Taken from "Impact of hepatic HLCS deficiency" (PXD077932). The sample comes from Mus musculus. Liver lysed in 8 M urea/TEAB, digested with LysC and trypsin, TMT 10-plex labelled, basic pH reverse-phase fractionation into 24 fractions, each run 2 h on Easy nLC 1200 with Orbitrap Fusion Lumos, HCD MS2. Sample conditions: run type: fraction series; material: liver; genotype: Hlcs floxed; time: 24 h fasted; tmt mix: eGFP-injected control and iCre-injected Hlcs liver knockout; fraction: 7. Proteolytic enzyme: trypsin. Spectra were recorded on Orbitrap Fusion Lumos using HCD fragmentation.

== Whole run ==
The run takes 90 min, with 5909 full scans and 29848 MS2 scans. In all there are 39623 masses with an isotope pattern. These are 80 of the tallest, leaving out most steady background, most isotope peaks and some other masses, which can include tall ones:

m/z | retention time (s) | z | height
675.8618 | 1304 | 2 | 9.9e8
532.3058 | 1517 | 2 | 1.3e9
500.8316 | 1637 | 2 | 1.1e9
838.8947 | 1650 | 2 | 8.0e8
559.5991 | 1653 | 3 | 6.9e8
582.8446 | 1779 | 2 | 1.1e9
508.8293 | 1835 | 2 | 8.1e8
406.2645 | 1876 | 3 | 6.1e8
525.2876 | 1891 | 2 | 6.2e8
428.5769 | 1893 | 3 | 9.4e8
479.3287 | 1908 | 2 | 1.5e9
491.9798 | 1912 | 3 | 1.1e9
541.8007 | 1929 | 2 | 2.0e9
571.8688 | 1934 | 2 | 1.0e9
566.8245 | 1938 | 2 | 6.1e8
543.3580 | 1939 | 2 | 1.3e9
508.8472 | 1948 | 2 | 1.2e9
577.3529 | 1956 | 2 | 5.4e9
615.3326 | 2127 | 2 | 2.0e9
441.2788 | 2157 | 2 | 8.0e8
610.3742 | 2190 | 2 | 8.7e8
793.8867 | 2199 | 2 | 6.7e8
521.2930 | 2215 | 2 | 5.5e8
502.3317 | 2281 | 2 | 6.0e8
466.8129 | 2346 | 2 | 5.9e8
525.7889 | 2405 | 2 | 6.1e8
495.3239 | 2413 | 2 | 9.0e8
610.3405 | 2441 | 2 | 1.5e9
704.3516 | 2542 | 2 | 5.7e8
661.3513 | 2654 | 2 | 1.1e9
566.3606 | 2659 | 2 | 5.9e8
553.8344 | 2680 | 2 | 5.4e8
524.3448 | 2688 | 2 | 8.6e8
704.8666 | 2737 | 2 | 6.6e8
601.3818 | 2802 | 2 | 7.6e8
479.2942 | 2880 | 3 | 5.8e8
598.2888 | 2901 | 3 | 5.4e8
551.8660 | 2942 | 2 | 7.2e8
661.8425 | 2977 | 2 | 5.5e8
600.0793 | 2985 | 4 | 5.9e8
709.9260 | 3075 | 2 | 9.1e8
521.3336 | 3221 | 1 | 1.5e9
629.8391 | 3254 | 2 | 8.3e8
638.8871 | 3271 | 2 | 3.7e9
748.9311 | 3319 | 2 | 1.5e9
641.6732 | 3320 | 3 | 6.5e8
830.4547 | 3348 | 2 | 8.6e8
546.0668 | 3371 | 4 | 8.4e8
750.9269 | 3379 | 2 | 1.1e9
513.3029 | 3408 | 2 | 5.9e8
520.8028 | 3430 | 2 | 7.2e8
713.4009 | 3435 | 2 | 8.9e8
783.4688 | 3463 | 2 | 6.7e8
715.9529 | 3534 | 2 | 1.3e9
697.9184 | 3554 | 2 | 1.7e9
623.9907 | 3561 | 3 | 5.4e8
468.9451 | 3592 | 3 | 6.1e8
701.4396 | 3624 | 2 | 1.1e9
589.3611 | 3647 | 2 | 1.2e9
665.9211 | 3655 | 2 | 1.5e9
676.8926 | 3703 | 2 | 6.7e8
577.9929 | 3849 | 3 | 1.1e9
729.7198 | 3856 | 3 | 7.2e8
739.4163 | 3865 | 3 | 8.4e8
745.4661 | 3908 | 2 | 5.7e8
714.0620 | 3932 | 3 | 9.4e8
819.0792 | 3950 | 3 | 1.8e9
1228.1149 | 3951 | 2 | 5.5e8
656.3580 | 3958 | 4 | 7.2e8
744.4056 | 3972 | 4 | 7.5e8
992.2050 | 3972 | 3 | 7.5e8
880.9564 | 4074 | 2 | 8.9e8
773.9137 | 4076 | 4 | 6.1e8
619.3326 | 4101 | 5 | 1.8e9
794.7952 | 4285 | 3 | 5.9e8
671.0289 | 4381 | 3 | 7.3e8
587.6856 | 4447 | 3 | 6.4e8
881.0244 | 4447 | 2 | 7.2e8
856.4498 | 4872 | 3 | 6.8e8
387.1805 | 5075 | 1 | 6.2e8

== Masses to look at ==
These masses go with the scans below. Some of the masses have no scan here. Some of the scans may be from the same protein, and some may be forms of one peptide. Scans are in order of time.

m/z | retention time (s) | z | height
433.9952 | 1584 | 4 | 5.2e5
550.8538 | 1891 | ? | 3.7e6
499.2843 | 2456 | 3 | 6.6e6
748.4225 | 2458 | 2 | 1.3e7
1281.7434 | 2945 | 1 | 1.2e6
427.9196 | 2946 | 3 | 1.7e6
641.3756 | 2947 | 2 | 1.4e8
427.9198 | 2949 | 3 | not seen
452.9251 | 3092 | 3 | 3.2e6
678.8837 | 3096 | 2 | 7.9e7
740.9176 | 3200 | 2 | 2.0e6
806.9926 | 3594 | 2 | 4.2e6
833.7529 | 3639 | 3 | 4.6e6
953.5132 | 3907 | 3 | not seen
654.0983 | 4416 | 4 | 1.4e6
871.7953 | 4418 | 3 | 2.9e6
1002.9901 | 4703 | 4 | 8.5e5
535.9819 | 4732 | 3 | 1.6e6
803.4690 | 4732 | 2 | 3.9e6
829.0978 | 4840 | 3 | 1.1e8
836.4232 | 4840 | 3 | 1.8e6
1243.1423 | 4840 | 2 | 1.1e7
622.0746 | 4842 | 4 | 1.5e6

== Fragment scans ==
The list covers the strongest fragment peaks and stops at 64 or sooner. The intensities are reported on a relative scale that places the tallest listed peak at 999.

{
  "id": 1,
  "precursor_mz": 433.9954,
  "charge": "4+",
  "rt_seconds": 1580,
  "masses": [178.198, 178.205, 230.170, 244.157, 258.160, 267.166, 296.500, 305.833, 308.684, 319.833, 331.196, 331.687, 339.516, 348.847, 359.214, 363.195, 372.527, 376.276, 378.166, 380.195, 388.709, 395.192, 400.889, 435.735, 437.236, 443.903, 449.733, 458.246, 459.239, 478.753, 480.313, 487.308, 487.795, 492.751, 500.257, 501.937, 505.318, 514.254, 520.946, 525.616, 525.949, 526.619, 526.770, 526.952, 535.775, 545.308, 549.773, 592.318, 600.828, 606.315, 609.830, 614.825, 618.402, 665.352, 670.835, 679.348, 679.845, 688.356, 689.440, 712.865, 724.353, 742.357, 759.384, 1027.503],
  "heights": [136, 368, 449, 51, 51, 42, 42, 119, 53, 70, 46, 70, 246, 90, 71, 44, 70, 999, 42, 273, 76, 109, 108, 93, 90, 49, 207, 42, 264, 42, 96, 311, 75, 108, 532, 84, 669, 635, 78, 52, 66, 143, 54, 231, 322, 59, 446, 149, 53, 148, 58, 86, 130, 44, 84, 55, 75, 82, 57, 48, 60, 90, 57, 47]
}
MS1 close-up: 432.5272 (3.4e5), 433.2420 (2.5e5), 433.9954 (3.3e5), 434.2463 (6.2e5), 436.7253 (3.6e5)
Candidate sequences:
  [TMT6plex]-EREDREALEK[TMT6plex] (confident)
Source protein: Microfibrillar-associated protein 1A (Mfap1a, C0HKD8)
Fragment annotation:
cleaved tag 230.170
y2-H2O²⁺ 244.157
b2²⁺ 258.160
b5³⁺ 305.833
b6³⁺ 348.847
b1 359.214
b7³⁺ 372.527
y1 376.276
b4²⁺ 380.195
b5-NH3²⁺ 449.733
b5²⁺ 458.246
y2-H2O 487.308
y6²⁺ 487.795
y2 505.318
b6-NH3²⁺ 514.254
y7²⁺ 545.308
b7-NH3²⁺ 549.773
y8-H2O²⁺ 600.828
b8-NH3²⁺ 606.315
y8²⁺ 609.830
b8²⁺ 614.825
y3 618.402
b9-NH3²⁺ 670.835
b9²⁺ 679.348
b9²⁺ isotope 679.845
y4 689.440
b4-NH3 742.357
b4 759.384
b6-NH3 1027.503

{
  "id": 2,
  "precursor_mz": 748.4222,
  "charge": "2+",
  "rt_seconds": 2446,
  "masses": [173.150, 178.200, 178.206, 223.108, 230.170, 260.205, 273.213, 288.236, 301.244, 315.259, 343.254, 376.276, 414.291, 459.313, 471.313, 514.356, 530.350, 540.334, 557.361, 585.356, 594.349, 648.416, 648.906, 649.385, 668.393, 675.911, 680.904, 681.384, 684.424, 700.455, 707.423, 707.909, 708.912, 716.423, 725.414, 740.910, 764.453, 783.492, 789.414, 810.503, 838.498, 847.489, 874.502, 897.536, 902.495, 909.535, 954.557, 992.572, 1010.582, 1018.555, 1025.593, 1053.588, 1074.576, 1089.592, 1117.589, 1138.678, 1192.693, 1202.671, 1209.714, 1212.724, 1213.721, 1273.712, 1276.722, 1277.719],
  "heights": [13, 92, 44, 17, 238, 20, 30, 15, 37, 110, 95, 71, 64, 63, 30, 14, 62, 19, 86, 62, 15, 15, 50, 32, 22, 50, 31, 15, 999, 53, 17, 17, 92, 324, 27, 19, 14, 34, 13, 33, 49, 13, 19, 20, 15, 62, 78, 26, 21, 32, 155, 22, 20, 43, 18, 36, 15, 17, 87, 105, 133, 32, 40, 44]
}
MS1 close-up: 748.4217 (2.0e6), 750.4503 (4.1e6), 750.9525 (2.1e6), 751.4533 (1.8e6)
Candidate sequences:
  [TMT6plex]-IAGNM[Oxidation]GLAM[Oxidation]K[TMT6plex] (fairly confident)
Source protein: Sterol carrier protein 2 (Scp2, P32020)
Fragment annotation:
cleaved tag 230.170
a1 315.259
b1 343.254
y1 376.276
b2 414.291
y2-CH4SO 459.313
b3 471.313
y3-CH4SO 530.350
a4 557.361
b4 585.356
y3 594.349
b5-CH4SO 668.393
y5-CH4SO 700.455
prec-CH4SO²⁺ 716.423
b6-CH4SO 725.414
y5 764.453
b6 789.414
b7-CH4SO 838.498
y6-CH4SO 847.489
a7 874.502
b7 902.495
b8-CH4SO 909.535
y8-CH4SO 1018.555
y9-CH4SO 1089.592

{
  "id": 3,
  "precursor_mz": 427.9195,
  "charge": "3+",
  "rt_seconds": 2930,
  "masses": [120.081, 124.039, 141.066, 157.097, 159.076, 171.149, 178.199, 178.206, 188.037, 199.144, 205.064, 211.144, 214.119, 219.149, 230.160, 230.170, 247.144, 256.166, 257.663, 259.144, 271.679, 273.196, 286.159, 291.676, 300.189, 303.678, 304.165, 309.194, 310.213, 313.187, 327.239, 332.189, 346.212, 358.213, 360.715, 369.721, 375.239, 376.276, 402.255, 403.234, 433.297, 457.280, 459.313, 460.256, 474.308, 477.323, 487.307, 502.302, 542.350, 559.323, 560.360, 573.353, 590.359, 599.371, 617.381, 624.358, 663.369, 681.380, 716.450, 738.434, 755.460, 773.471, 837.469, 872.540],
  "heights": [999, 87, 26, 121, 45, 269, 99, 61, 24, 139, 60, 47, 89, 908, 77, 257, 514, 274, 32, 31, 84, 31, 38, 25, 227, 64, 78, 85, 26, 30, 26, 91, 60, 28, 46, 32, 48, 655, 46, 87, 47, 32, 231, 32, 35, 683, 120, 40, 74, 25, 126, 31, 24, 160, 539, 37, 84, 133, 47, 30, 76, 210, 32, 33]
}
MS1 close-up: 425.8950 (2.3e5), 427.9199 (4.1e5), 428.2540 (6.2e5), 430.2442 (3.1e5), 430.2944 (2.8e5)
Candidate sequences:
  VFVVGVGM[Oxidation]TK[TMT6plex] (confident)
Source protein: Sterol carrier protein 2 (Scp2, P32020)
Fragment annotation:
immonium F 120.081
int VG 157.097
int VV-CO 171.149
int VV 199.144
int GM[Oxidation] 205.064
int GVG 214.119
a2 219.149
y2-H2O²⁺ 230.160
cleaved tag 230.170
b2 247.144
int VVG 256.166
y3-H2O²⁺ 303.678
int VGVG 313.187
y4-H2O²⁺ 332.189
b3 346.212
y1 376.276
int FVVG 403.234
y2-H2O 459.313
y7-NH3²⁺ 460.256
a5 474.308
y2 477.323
b5 502.302
y3-CH4SO 560.360
y4-CH4SO 617.381
y3 624.358
y4-H2O 663.369
y4 681.380
y5-CH4SO 716.450
y6-CH4SO 773.471
y6 837.469
y7-CH4SO 872.540

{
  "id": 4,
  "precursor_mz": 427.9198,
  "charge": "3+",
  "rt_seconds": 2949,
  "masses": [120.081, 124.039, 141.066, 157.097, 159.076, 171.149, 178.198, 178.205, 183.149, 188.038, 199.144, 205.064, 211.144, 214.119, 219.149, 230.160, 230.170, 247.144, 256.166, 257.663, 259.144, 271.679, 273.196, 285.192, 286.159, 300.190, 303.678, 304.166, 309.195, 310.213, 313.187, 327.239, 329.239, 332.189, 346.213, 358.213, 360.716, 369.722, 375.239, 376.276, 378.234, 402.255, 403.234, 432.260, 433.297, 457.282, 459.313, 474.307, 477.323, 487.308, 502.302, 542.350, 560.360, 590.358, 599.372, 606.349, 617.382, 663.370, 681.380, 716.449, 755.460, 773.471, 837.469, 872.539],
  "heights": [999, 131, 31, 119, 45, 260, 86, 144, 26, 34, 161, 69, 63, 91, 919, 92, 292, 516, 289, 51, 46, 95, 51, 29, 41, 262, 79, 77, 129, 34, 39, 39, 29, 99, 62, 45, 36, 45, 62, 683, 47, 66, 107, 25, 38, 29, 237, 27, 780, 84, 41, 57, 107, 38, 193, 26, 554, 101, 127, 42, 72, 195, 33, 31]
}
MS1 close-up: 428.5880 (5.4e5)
Same precursor as scan 3 and at about the same time. The peaks in common include scan 3's b2, b3, b5, y1, y2, y4 and y6.
Candidate sequences:
  VFVVGVGM[Oxidation]TK[TMT6plex] (confident)
Source protein: Sterol carrier protein 2 (Scp2, P32020)
Fragment annotation:
immonium F 120.081
int VG 157.097
int VV-CO 171.149
int VV 199.144
int GM[Oxidation] 205.064
int GVG 214.119
a2 219.149
y2-H2O²⁺ 230.160
cleaved tag 230.170
b2 247.144
int VVG 256.166
y3-H2O²⁺ 303.678
y3-NH3²⁺ 304.166
int VGVG 313.187
y4-H2O²⁺ 332.189
b3 346.213
y1 376.276
int FVVG 403.234
y2-H2O 459.313
a5 474.307
y2 477.323
b5 502.302
y3-CH4SO 560.360
y3-H2O 606.349
y4-CH4SO 617.382
y4-H2O 663.370
y4 681.380
y5-CH4SO 716.449
y6-CH4SO 773.471
y6 837.469
y7-CH4SO 872.539

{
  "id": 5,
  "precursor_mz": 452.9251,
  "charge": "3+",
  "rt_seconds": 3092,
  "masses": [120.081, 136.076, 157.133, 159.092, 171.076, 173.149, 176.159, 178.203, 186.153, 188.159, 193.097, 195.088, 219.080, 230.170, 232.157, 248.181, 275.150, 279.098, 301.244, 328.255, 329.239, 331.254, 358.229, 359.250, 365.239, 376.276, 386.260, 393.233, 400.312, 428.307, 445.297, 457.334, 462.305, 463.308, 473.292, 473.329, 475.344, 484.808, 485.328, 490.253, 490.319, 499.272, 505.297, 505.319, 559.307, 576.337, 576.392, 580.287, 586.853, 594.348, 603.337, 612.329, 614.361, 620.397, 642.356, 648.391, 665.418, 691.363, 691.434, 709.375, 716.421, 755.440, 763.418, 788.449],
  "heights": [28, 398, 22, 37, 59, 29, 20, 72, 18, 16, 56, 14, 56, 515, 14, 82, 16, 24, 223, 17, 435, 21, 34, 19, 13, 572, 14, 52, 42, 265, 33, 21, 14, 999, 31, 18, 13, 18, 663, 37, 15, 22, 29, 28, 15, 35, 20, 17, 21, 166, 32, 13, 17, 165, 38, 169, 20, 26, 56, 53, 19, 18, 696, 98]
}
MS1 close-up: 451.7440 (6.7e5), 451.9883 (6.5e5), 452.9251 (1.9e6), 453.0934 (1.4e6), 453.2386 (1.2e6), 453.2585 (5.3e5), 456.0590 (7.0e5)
Candidate sequences:
  [TMT6plex]-VVGYDMSK[TMT6plex] (confident)
Source protein: Sterol carrier protein 2 (Scp2, P32020)
Fragment annotation:
immonium Y 136.076
int MS 219.080
cleaved tag 230.170
y2²⁺ 232.157
int YD 279.098
a1 301.244
b1 329.239
y1-NH3 359.250
y1 376.276
a2 400.312
b2 428.307
y2-H2O 445.297
a3 457.334
y2 463.308
b3 485.328
y3-H2O 576.337
y3 594.348
a4 620.397
b4 648.391
y4-H2O 691.363
y4 709.375
b5 763.418

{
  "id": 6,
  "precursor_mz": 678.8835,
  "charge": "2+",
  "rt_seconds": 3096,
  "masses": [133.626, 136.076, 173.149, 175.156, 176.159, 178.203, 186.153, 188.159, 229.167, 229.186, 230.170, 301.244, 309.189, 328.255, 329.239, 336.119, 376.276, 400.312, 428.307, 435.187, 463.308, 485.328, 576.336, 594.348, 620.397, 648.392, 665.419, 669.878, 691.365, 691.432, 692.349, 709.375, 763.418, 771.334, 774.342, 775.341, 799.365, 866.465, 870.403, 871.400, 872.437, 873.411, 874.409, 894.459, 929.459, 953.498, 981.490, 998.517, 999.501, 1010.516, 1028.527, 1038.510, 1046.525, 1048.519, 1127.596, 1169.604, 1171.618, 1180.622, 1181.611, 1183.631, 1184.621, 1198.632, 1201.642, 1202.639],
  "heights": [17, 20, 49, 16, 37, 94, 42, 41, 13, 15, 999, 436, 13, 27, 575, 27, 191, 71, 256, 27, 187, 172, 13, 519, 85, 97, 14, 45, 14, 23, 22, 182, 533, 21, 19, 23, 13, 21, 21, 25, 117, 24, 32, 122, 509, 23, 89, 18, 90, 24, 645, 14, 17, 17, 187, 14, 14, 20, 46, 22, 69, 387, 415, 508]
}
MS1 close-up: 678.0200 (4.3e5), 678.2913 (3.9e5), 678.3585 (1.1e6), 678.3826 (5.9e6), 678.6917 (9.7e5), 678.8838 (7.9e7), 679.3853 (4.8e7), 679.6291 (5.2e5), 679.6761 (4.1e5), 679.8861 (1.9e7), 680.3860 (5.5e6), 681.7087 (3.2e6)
Same neutral mass as scan 5, in a different charge state and at about the same time. Shared peaks include scan 5's b2, b3, b4, b5, y1, y2, y3 and y4.
Candidate sequences:
  [TMT6plex]-VVGYDMSK[TMT6plex] (confident)
Source protein: Sterol carrier protein 2 (Scp2, P32020)
Fragment annotation:
immonium Y 136.076
cleaved tag 230.170
a1 301.244
b1 329.239
int GYD 336.119
y1 376.276
a2 400.312
b2 428.307
int VGYD 435.187
y2 463.308
b3 485.328
y3-H2O 576.336
y3 594.348
a4 620.397
b4 648.392
prec-H2O²⁺ 669.878
y4-H2O 691.365
y4-NH3 692.349
y4 709.375
b5 763.418
a6 866.465
y5 872.437
b6 894.459
y6 929.459
a7 953.498
b7 981.490
y7-H2O 1010.516
y7 1028.527

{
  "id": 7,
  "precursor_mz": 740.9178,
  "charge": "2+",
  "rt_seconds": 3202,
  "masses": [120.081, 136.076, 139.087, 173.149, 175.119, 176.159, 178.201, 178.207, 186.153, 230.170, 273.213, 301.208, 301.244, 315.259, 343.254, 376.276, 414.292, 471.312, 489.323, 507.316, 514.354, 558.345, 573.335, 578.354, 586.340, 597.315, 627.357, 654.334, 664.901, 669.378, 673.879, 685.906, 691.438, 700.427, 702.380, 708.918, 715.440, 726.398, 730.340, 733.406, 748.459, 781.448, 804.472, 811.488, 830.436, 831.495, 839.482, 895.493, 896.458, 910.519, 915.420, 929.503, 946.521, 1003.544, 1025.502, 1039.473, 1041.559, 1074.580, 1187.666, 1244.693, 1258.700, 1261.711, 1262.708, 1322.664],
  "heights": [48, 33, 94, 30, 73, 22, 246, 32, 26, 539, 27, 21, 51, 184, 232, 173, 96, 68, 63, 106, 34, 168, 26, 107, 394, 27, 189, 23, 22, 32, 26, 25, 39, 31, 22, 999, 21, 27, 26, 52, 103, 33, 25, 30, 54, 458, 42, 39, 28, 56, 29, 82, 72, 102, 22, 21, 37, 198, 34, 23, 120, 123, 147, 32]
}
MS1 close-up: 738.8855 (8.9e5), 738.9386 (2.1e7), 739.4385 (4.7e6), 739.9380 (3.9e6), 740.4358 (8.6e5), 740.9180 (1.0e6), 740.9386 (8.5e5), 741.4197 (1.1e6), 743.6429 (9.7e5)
Compared with scan 2, this peptide measures about 15.01 Da lighter. Shared peaks include scan 2's b1, b2, b3 and y1.
Candidate sequences:
  [TMT6plex]-IAGN[Deamidated]M[Oxidation]GLAMK[TMT6plex] (confident)
Source protein: Sterol carrier protein 2 (Scp2, P32020)
Fragment annotation:
cleaved tag 230.170
a1 315.259
b1 343.254
y1 376.276
b2 414.292
b3 471.312
y2 507.316
a4 558.345
y3 578.354
b4 586.340
b5-CH4SO 669.378
y4 691.438
prec-CH4SO²⁺ 708.918
b6-CH4SO 726.398
y5 748.459
y6-CH4SO 831.495
b7-CH4SO 839.482
y6 895.493
b8-CH4SO 910.519
y7-CH4SO 946.521
y8-CH4SO 1003.544
b9-CH4SO 1041.559
y9-CH4SO 1074.580

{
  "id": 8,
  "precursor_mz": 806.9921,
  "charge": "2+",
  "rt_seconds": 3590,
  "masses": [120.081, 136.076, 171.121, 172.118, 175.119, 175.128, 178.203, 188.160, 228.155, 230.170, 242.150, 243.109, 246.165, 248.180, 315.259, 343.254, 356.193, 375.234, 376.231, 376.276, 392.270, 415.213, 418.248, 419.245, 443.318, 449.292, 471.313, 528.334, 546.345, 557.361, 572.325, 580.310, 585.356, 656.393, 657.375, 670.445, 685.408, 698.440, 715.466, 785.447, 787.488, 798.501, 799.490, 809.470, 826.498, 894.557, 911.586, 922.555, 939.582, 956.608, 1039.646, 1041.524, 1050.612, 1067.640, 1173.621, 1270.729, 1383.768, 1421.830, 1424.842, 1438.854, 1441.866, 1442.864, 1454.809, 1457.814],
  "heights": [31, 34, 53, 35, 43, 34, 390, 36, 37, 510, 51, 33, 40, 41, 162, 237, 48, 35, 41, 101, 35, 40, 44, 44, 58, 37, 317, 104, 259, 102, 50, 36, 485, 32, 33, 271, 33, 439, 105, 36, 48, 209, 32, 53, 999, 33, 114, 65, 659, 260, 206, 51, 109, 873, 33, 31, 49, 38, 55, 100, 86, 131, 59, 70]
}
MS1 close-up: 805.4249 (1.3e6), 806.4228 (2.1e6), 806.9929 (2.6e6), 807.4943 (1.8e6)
Candidate sequences:
  [TMT6plex]-LQNLQLQP[Oxidation]GK[TMT6plex] (tentative)
Source protein: Sterol carrier protein 2 (Scp2, P32020), if the peptide is right
Fragment annotation:
cleaved tag 230.170
int LQ 242.150
int QN 243.109
a1 315.259
b1 343.254
int QNL 356.193
y1 376.276
a2 443.318
b2 471.313
y3-H2O 528.334
y3 546.345
a3 557.361
b3 585.356
y4-H2O 656.393
y4-NH3 657.375
a4 670.445
b4 698.440
y5 787.488
a5 798.501
b5-NH3 809.470
b5 826.498
a6 911.586
b6-NH3 922.555
b6 939.582
a7 1039.646
b7-NH3 1050.612
b7 1067.640
y9 1270.729

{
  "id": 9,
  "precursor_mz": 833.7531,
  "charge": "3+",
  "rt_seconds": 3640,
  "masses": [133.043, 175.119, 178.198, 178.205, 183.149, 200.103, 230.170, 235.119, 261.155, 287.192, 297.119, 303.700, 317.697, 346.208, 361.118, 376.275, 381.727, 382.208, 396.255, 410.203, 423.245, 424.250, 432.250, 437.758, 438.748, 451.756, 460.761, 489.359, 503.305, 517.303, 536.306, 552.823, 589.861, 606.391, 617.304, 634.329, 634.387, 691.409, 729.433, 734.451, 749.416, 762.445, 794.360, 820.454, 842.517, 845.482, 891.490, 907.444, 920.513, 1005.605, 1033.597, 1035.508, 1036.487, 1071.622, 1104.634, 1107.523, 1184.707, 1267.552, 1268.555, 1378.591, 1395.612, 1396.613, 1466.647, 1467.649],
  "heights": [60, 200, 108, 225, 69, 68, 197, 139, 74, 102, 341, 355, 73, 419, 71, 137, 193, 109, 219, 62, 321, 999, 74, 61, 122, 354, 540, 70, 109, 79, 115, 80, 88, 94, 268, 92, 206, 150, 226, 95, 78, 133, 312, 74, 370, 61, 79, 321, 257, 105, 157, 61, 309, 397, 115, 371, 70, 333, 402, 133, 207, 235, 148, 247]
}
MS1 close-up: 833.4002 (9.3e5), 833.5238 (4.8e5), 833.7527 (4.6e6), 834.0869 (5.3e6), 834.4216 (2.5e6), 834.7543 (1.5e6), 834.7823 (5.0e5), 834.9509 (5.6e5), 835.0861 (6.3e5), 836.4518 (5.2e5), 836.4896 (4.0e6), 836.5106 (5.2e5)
Candidate sequences:
  [TMT6plex]-GHPLGATGLAQC[Carbamidomethyl]AELC[Carbamidomethyl]W[Dioxidation]QLR (fairly confident)
Source protein: Sterol carrier protein 2 (Scp2, P32020)
Fragment annotation:
immonium C(cam) 133.043
y1 175.119
int AQ 200.103
cleaved tag 230.170
int HP 235.119
b3²⁺ 261.155
b1 287.192
b4²⁺ 317.697
b5²⁺ 346.208
int C[Carbamidomethyl]AE 361.118
b6²⁺ 381.727
a2 396.255
b7-H2O²⁺ 423.245
b2 424.250
b7²⁺ 432.250
b8-H2O²⁺ 451.756
b8²⁺ 460.761
b9²⁺ 517.303
b10²⁺ 552.823
a4 606.391
y4-NH3 617.304
y4 634.329
b4 634.387
b5 691.409
a6 734.451
b6 762.445
y5 794.360
b7-H2O 845.482
y6 907.444
b8 920.513
a9 1005.605
b9 1033.597
y7 1036.487
b10 1104.634
y8 1107.523
y9 1267.552
y9 isotope 1268.555
y10-NH3 1378.591
y10 1395.612
y10 isotope 1396.613
y11 1466.647
y11 isotope 1467.649

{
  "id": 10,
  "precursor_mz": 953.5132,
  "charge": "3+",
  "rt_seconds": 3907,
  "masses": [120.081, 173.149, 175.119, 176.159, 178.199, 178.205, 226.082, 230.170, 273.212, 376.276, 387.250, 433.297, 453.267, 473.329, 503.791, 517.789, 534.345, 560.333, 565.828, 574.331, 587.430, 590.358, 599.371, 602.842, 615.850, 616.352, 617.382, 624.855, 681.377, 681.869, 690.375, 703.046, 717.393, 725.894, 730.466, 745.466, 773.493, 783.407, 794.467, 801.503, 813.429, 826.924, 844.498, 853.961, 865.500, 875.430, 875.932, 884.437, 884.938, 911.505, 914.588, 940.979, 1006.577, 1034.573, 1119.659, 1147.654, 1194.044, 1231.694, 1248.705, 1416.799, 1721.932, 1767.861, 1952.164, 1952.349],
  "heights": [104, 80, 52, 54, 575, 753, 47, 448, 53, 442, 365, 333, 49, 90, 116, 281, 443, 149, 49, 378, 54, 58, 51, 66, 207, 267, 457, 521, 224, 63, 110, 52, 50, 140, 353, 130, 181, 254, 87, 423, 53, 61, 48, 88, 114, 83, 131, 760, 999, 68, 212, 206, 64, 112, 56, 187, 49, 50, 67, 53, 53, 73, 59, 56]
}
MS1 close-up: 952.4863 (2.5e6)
Candidate sequences:
  [TMT6plex]-K[TMT6plex]ADC[Carbamidomethyl]TITMADSDLLALM[Oxidation]TGK[TMT6plex] (confident)
Source protein: Sterol carrier protein 2 (Scp2, P32020)
Fragment annotation:
cleaved tag 230.170
y1 376.276
b3²⁺ 387.250
y2 433.297
b5²⁺ 517.789
y3 534.345
b6²⁺ 574.331
b1 587.430
b7-H2O²⁺ 615.850
b7-H2O²⁺ isotope 616.352
y4-CH4SO 617.382
b7²⁺ 624.855
y4 681.377
b8²⁺ 690.375
b9²⁺ 725.894
y5-CH4SO 730.466
b3 773.493
b10²⁺ 783.407
y5 794.467
y6-CH4SO 801.503
b11²⁺ 826.924
y6 865.500
b12-H2O²⁺ 875.430
b12-NH3²⁺ 875.932
b12²⁺ 884.437
b12²⁺ isotope 884.938
y7-CH4SO 914.588
b13²⁺ 940.979
a5 1006.577
b5 1034.573
a6 1119.659
b6 1147.654
b7 1248.705
b12 1767.861

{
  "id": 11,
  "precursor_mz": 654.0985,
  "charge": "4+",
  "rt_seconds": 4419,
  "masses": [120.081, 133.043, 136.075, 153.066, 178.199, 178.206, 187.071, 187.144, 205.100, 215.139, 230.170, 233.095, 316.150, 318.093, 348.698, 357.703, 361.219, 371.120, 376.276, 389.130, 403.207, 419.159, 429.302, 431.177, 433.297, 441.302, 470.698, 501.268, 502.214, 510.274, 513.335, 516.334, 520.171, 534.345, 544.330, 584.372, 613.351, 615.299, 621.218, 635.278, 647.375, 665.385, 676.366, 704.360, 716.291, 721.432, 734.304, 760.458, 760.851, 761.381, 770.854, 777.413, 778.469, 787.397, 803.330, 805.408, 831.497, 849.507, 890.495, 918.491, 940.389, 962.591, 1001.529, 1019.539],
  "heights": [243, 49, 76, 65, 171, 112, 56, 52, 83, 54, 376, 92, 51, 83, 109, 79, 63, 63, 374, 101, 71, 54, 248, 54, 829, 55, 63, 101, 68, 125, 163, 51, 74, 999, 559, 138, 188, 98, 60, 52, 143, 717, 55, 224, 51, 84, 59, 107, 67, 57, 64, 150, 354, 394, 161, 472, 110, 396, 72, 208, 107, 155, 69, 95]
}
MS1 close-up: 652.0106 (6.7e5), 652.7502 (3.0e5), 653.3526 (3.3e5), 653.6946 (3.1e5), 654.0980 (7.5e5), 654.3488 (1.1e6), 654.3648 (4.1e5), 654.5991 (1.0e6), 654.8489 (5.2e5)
Relative to scan 10, the neutral mass is about 245.15 Da lighter. The peaks in common include scan 10's y1, y2 and y3.
Candidate sequences:
  K[TMT6plex]ADC[Carbamidomethyl]TITMADSDLLALMTGK[TMT6plex] (confident)
Source protein: Sterol carrier protein 2 (Scp2, P32020)
Fragment annotation:
immonium C(cam) 133.043
int AD 187.071
int TI-CO 187.144
int TM-CO 205.100
int TI 215.139
cleaved tag 230.170
int TM 233.095
int SDL 316.150
int DSD 318.093
y1 376.276
int ADSD 389.130
b5²⁺ 403.207
int TMAD 419.159
b2 429.302
int DSDL 431.177
y2 433.297
b7-H2O²⁺ 501.268
b7²⁺ 510.274
a3 516.334
y3 534.345
b3 544.330
y4-H2O 647.375
y4 665.385
a4 676.366
b4 704.360
y5-H2O 760.458
b12-H2O²⁺ 760.851
a5 777.413
y5 778.469
b5-H2O 787.397
b5 805.408
y6-H2O 831.497
y6 849.507
a6 890.495
b6 918.491
y7 962.591
b7-H2O 1001.529
b7 1019.539

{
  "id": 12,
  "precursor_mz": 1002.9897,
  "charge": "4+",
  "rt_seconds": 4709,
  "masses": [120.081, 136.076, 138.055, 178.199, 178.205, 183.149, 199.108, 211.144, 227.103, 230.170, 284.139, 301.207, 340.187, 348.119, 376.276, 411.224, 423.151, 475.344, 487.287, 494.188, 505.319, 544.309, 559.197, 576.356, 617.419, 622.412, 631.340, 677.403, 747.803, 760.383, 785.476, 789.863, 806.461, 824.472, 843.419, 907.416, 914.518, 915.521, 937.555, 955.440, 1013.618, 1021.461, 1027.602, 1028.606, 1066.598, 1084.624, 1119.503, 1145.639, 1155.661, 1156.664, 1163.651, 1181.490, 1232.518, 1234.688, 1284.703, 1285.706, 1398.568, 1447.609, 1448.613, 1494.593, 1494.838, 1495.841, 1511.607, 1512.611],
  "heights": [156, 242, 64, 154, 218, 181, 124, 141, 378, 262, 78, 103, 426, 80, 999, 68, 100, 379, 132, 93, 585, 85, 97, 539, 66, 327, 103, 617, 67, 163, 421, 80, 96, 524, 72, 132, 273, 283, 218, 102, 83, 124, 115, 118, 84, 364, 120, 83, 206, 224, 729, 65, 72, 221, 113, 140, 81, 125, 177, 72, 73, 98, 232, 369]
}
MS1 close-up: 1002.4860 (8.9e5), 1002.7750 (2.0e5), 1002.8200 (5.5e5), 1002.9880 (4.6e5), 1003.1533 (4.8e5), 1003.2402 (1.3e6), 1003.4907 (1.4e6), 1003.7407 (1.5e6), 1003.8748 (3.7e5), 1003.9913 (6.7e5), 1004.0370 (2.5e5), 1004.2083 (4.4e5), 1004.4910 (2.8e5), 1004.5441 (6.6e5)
Candidate sequences:
  DSYGASSPWC[Carbamidomethyl]DYQLRPNFTIAM[Oxidation]VVAPELFTAEK[TMT6plex] (leaning)
Source protein: Glycogen debranching enzyme (Agl, F8VPN4), if the peptide is right
Fragment annotation:
immonium F 120.081
immonium Y 136.076
int PE-CO 199.108
int PE 227.103
cleaved tag 230.170
int PW 284.139
int PEL 340.187
b3-H2O 348.119
y1 376.276
int APEL 411.224
b4 423.151
b5 494.188
y2 505.319
int PWC[Carbamidomethyl]D 559.197
y3 576.356
y4 677.403
y5-H2O 806.461
y5 824.472
y6 937.555
y7 1066.598
y8-H2O 1145.639
y8 1163.651
y9 1234.688

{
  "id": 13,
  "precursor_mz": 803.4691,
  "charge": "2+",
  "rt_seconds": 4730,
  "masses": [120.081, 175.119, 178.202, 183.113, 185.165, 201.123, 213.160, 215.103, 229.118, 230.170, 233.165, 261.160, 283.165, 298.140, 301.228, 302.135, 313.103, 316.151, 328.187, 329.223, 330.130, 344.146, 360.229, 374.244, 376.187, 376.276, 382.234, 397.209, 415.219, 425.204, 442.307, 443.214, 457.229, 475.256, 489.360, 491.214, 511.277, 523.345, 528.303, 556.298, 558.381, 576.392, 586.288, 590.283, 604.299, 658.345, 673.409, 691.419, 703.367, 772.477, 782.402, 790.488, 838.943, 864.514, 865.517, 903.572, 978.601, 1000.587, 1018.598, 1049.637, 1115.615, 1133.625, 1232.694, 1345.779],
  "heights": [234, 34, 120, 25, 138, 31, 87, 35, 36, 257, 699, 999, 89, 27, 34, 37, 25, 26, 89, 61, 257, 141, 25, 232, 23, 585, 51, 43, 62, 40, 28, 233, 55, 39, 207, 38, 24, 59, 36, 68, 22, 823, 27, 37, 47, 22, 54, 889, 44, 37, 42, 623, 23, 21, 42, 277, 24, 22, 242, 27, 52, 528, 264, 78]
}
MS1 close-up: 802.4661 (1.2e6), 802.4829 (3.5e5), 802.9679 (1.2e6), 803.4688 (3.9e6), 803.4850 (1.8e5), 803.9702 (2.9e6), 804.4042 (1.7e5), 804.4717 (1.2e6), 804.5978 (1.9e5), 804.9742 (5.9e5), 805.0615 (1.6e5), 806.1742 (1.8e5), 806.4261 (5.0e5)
Candidate sequences:
  LFLVDDLVDSLK[TMT6plex] (confident)
Source protein: Reticulon-4 (Rtn4, Q99P72)
Fragment annotation:
immonium F 120.081
int SL-H2O 183.113
int LV-CO 185.165
int SL 201.123
int LV 213.160
int VD 215.103
int DL 229.118
cleaved tag 230.170
a2 233.165
b2 261.160
int DSL-H2O 298.140
int VDS 302.135
int DSL 316.151
int LVD 328.187
int VDD 330.130
int DDL 344.146
int FLV 360.229
b3 374.244
y1 376.276
int LVDS 415.219
int LVDD 443.214
int FLVD 475.256
y2 489.360
y3-H2O 558.381
y3 576.392
y4-H2O 673.409
y4 691.419
b6 703.367
y5-H2O 772.477
y5 790.488
y6 903.572
y7-H2O 1000.587
y7 1018.598
y8-H2O 1115.615
y8 1133.625
y9 1232.694
y10 1345.779

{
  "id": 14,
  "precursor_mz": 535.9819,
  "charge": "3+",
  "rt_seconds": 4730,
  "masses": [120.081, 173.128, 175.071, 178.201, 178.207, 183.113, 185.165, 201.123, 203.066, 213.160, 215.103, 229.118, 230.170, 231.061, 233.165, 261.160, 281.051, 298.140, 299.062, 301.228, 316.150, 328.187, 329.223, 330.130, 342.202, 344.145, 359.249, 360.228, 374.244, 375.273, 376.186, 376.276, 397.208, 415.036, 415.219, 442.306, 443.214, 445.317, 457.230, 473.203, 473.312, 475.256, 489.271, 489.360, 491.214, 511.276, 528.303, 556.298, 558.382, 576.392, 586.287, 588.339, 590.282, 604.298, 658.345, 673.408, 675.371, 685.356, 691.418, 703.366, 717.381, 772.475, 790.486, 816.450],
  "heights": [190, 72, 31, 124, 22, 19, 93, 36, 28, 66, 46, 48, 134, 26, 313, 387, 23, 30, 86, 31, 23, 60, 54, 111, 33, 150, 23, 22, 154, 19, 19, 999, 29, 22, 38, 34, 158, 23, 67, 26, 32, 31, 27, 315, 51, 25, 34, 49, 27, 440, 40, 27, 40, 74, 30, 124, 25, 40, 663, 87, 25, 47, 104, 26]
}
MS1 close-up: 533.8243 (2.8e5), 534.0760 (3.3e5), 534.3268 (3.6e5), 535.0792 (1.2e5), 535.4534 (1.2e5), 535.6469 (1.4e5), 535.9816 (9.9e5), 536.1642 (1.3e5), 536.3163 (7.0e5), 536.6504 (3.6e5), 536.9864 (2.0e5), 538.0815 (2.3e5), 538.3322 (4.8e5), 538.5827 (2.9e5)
Same neutral mass as scan 13, at another charge and at about the same time. Shared peaks include scan 13's b2, b3, b6, y1, y2, y3, y4 and y5.
Candidate sequences:
  LFLVDDLVDSLK[TMT6plex] (confident)
Source protein: Reticulon-4 (Rtn4, Q99P72)
Fragment annotation:
immonium F 120.081
int SL-CO 173.128
int DS-CO 175.071
int SL-H2O 183.113
int LV-CO 185.165
int SL 201.123
int DS 203.066
int LV 213.160
int VD 215.103
int DL 229.118
cleaved tag 230.170
int DD 231.061
a2 233.165
b2 261.160
int DSL-H2O 298.140
int DSL 316.150
int LVD 328.187
int VDD 330.130
int DDL 344.145
y1-NH3 359.249
int FLV 360.228
b3 374.244
y1 376.276
int LVDS 415.219
int LVDD 443.214
a4 445.317
b4 473.312
int FLVD 475.256
y2 489.360
y3-H2O 558.382
y3 576.392
b5 588.339
y4-H2O 673.408
a6 675.371
b6-H2O 685.356
y4 691.418
b6 703.366
y5-H2O 772.475
y5 790.486
b7 816.450

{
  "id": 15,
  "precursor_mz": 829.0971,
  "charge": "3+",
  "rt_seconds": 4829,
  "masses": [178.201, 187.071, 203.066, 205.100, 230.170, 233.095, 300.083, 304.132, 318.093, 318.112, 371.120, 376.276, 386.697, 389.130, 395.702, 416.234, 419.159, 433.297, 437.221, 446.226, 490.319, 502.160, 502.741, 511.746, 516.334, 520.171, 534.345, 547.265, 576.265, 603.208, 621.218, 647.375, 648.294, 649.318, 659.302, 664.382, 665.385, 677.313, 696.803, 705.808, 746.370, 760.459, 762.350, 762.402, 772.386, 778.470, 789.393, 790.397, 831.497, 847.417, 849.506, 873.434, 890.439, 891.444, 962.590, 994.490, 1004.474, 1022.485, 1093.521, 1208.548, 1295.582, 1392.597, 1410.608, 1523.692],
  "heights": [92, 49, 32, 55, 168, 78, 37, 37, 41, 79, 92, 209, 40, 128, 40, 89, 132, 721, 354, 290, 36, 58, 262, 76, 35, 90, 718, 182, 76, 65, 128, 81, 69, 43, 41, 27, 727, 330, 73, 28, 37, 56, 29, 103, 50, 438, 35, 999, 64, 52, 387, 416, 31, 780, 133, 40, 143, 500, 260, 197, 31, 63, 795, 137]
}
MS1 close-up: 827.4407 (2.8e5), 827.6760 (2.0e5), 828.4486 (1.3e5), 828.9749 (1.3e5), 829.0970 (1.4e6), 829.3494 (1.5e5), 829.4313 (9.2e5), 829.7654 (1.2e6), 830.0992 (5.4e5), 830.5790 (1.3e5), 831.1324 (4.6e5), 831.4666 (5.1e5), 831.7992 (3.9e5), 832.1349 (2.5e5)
Against scan 11, this peptide measures about 128.10 Da lighter. The peaks in common include that scan's y1, y2, y3, y4, y5, y6 and y7. Moved by the same mass: that scan's b3 to 416.234 (b2 here), b4 to 576.265 (b3 here), b5 to 677.313 (b4 here), b6 to 790.397 (b5 here), b7 to 891.444 (b6 here).
Candidate sequences:
  [TMT6plex]-ADC[Carbamidomethyl]TITMADSDLLALMTGK[TMT6plex] (confident)
Source protein: Sterol carrier protein 2 (Scp2, P32020)
Fragment annotation:
int AD 187.071
int DS 203.066
int TM-CO 205.100
cleaved tag 230.170
int TM 233.095
int DSD-H2O 300.083
int TMA 304.132
int DSD 318.093
int MAD 318.112
y1 376.276
int ADSD 389.130
b2 416.234
int TMAD 419.159
y2 433.297
y3-H2O 516.334
y3 534.345
b3 576.265
y4-H2O 647.375
a4 649.318
b4-H2O 659.302
y4 665.385
b4 677.313
y5-H2O 760.459
a5 762.402
b5-H2O 772.386
y5 778.470
b5 790.397
y6-H2O 831.497
y6 849.506
b6-H2O 873.434
b6 891.444
y7 962.590
a7 994.490
b7-H2O 1004.474
b7 1022.485
b8 1093.521
b9 1208.548
b10 1295.582
b11-H2O 1392.597
b11 1410.608
b12 1523.692

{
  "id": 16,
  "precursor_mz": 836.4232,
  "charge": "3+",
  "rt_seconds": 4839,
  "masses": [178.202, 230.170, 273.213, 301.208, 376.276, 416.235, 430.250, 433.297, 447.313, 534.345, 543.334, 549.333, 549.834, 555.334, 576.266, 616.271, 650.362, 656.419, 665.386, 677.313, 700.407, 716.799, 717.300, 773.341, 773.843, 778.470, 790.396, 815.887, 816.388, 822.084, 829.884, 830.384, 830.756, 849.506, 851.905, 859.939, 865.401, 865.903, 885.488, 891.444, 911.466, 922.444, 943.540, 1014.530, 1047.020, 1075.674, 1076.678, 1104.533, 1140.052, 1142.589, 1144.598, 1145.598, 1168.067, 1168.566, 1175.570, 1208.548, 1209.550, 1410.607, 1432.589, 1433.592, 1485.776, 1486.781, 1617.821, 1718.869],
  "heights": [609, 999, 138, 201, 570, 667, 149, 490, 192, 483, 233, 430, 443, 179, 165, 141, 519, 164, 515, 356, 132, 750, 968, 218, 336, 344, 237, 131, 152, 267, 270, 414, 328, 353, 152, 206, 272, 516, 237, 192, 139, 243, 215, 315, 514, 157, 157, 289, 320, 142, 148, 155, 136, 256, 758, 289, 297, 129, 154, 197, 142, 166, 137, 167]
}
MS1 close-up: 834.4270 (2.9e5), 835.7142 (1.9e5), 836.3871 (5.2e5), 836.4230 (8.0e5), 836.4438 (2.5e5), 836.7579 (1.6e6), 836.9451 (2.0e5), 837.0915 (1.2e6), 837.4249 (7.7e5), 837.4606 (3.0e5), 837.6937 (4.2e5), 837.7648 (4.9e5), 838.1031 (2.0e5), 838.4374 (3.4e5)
Compared with scan 15, the neutral mass is about 21.98 Da heavier. The peaks in common include that scan's b6, b9, y1, y2, y3, y4, y5 and y6. Shifted by that mass: that scan's b11 to 1432.589.
Candidate sequences:
  [TMT6plex]-ADC[Carbamidomethyl]TITMADSDLLALMTGK[TMT6plex] with a sodium ion in place of a proton (+21.982 Da); the site is not settled (fairly confident)
Source protein: Sterol carrier protein 2 (Scp2, P32020)
Fragment annotation:
cleaved tag 230.170
a1 273.213
b1 301.208
y1 376.276
b2 416.235
y2 433.297
y3 534.345
b3 576.266
y10²⁺ 650.362
y4 665.386
b4 677.313
y5 778.470
b5 790.396
prec-NH3³⁺ 830.756
y6 849.506
b6 891.444
y8 1075.674
y8 isotope 1076.678
b9 1208.548
b9 isotope 1209.550
b11 1432.589
b11 isotope 1433.592
y12 1485.776
y12 isotope 1486.781

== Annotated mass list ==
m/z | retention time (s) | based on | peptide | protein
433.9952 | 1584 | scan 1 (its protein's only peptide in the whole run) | [TMT6plex]-EREDREALEK[TMT6plex] | Mfap1a (rests on one peptide)
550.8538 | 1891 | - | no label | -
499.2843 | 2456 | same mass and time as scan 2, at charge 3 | [TMT6plex]-IAGNM[Oxidation]GLAM[Oxidation]K[TMT6plex] | Scp2
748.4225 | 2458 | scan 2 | [TMT6plex]-IAGNM[Oxidation]GLAM[Oxidation]K[TMT6plex] | Scp2
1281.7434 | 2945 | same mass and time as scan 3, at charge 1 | VFVVGVGM[Oxidation]TK[TMT6plex] | Scp2
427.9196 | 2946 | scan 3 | VFVVGVGM[Oxidation]TK[TMT6plex] | Scp2
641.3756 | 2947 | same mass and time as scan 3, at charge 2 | VFVVGVGM[Oxidation]TK[TMT6plex] | Scp2
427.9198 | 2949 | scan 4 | VFVVGVGM[Oxidation]TK[TMT6plex] | Scp2
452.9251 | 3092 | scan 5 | [TMT6plex]-VVGYDMSK[TMT6plex] | Scp2
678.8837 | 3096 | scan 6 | [TMT6plex]-VVGYDMSK[TMT6plex] | Scp2
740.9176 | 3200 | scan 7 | [TMT6plex]-IAGN[Deamidated]M[Oxidation]GLAMK[TMT6plex] | Scp2
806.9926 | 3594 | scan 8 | [TMT6plex]-LQNLQLQP[Oxidation]GK[TMT6plex] (uncertain) | Scp2, if the peptide is right
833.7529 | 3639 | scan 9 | [TMT6plex]-GHPLGATGLAQC[Carbamidomethyl]AELC[Carbamidomethyl]W[Dioxidation]QLR | Scp2
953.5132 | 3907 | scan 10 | [TMT6plex]-K[TMT6plex]ADC[Carbamidomethyl]TITMADSDLLALM[Oxidation]TGK[TMT6plex] | Scp2
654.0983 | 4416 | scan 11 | K[TMT6plex]ADC[Carbamidomethyl]TITMADSDLLALMTGK[TMT6plex] | Scp2
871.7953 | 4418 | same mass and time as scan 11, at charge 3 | K[TMT6plex]ADC[Carbamidomethyl]TITMADSDLLALMTGK[TMT6plex] | Scp2
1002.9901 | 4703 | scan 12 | DSYGASSPWC[Carbamidomethyl]DYQLRPNFTIAM[Oxidation]VVAPELFTAEK[TMT6plex] (uncertain) | Agl, if the peptide is right
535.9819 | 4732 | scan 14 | LFLVDDLVDSLK[TMT6plex] | Rtn4
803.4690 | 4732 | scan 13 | LFLVDDLVDSLK[TMT6plex] | Rtn4
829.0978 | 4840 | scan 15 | [TMT6plex]-ADC[Carbamidomethyl]TITMADSDLLALMTGK[TMT6plex] | Scp2
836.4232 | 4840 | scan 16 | [TMT6plex]-ADC[Carbamidomethyl]TITMADSDLLALMTGK[TMT6plex], carrying a sodium ion in place of a proton (+21.982 Da) at an undetermined site | Scp2
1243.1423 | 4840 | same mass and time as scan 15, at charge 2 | [TMT6plex]-ADC[Carbamidomethyl]TITMADSDLLALMTGK[TMT6plex] | Scp2
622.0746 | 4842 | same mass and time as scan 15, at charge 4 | [TMT6plex]-ADC[Carbamidomethyl]TITMADSDLLALMTGK[TMT6plex] | Scp2

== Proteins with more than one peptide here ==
- Scans 2, 3, 4, 5, 6, 7, 9, 10, 11, 15 and 16: 6 peptides of Sterol carrier protein 2 (Scp2, P32020). These scans cover residues 14-23, 275-282, 354-373, 492-511 and 525-534 of its 547 residues. Scan 8 may belong here too.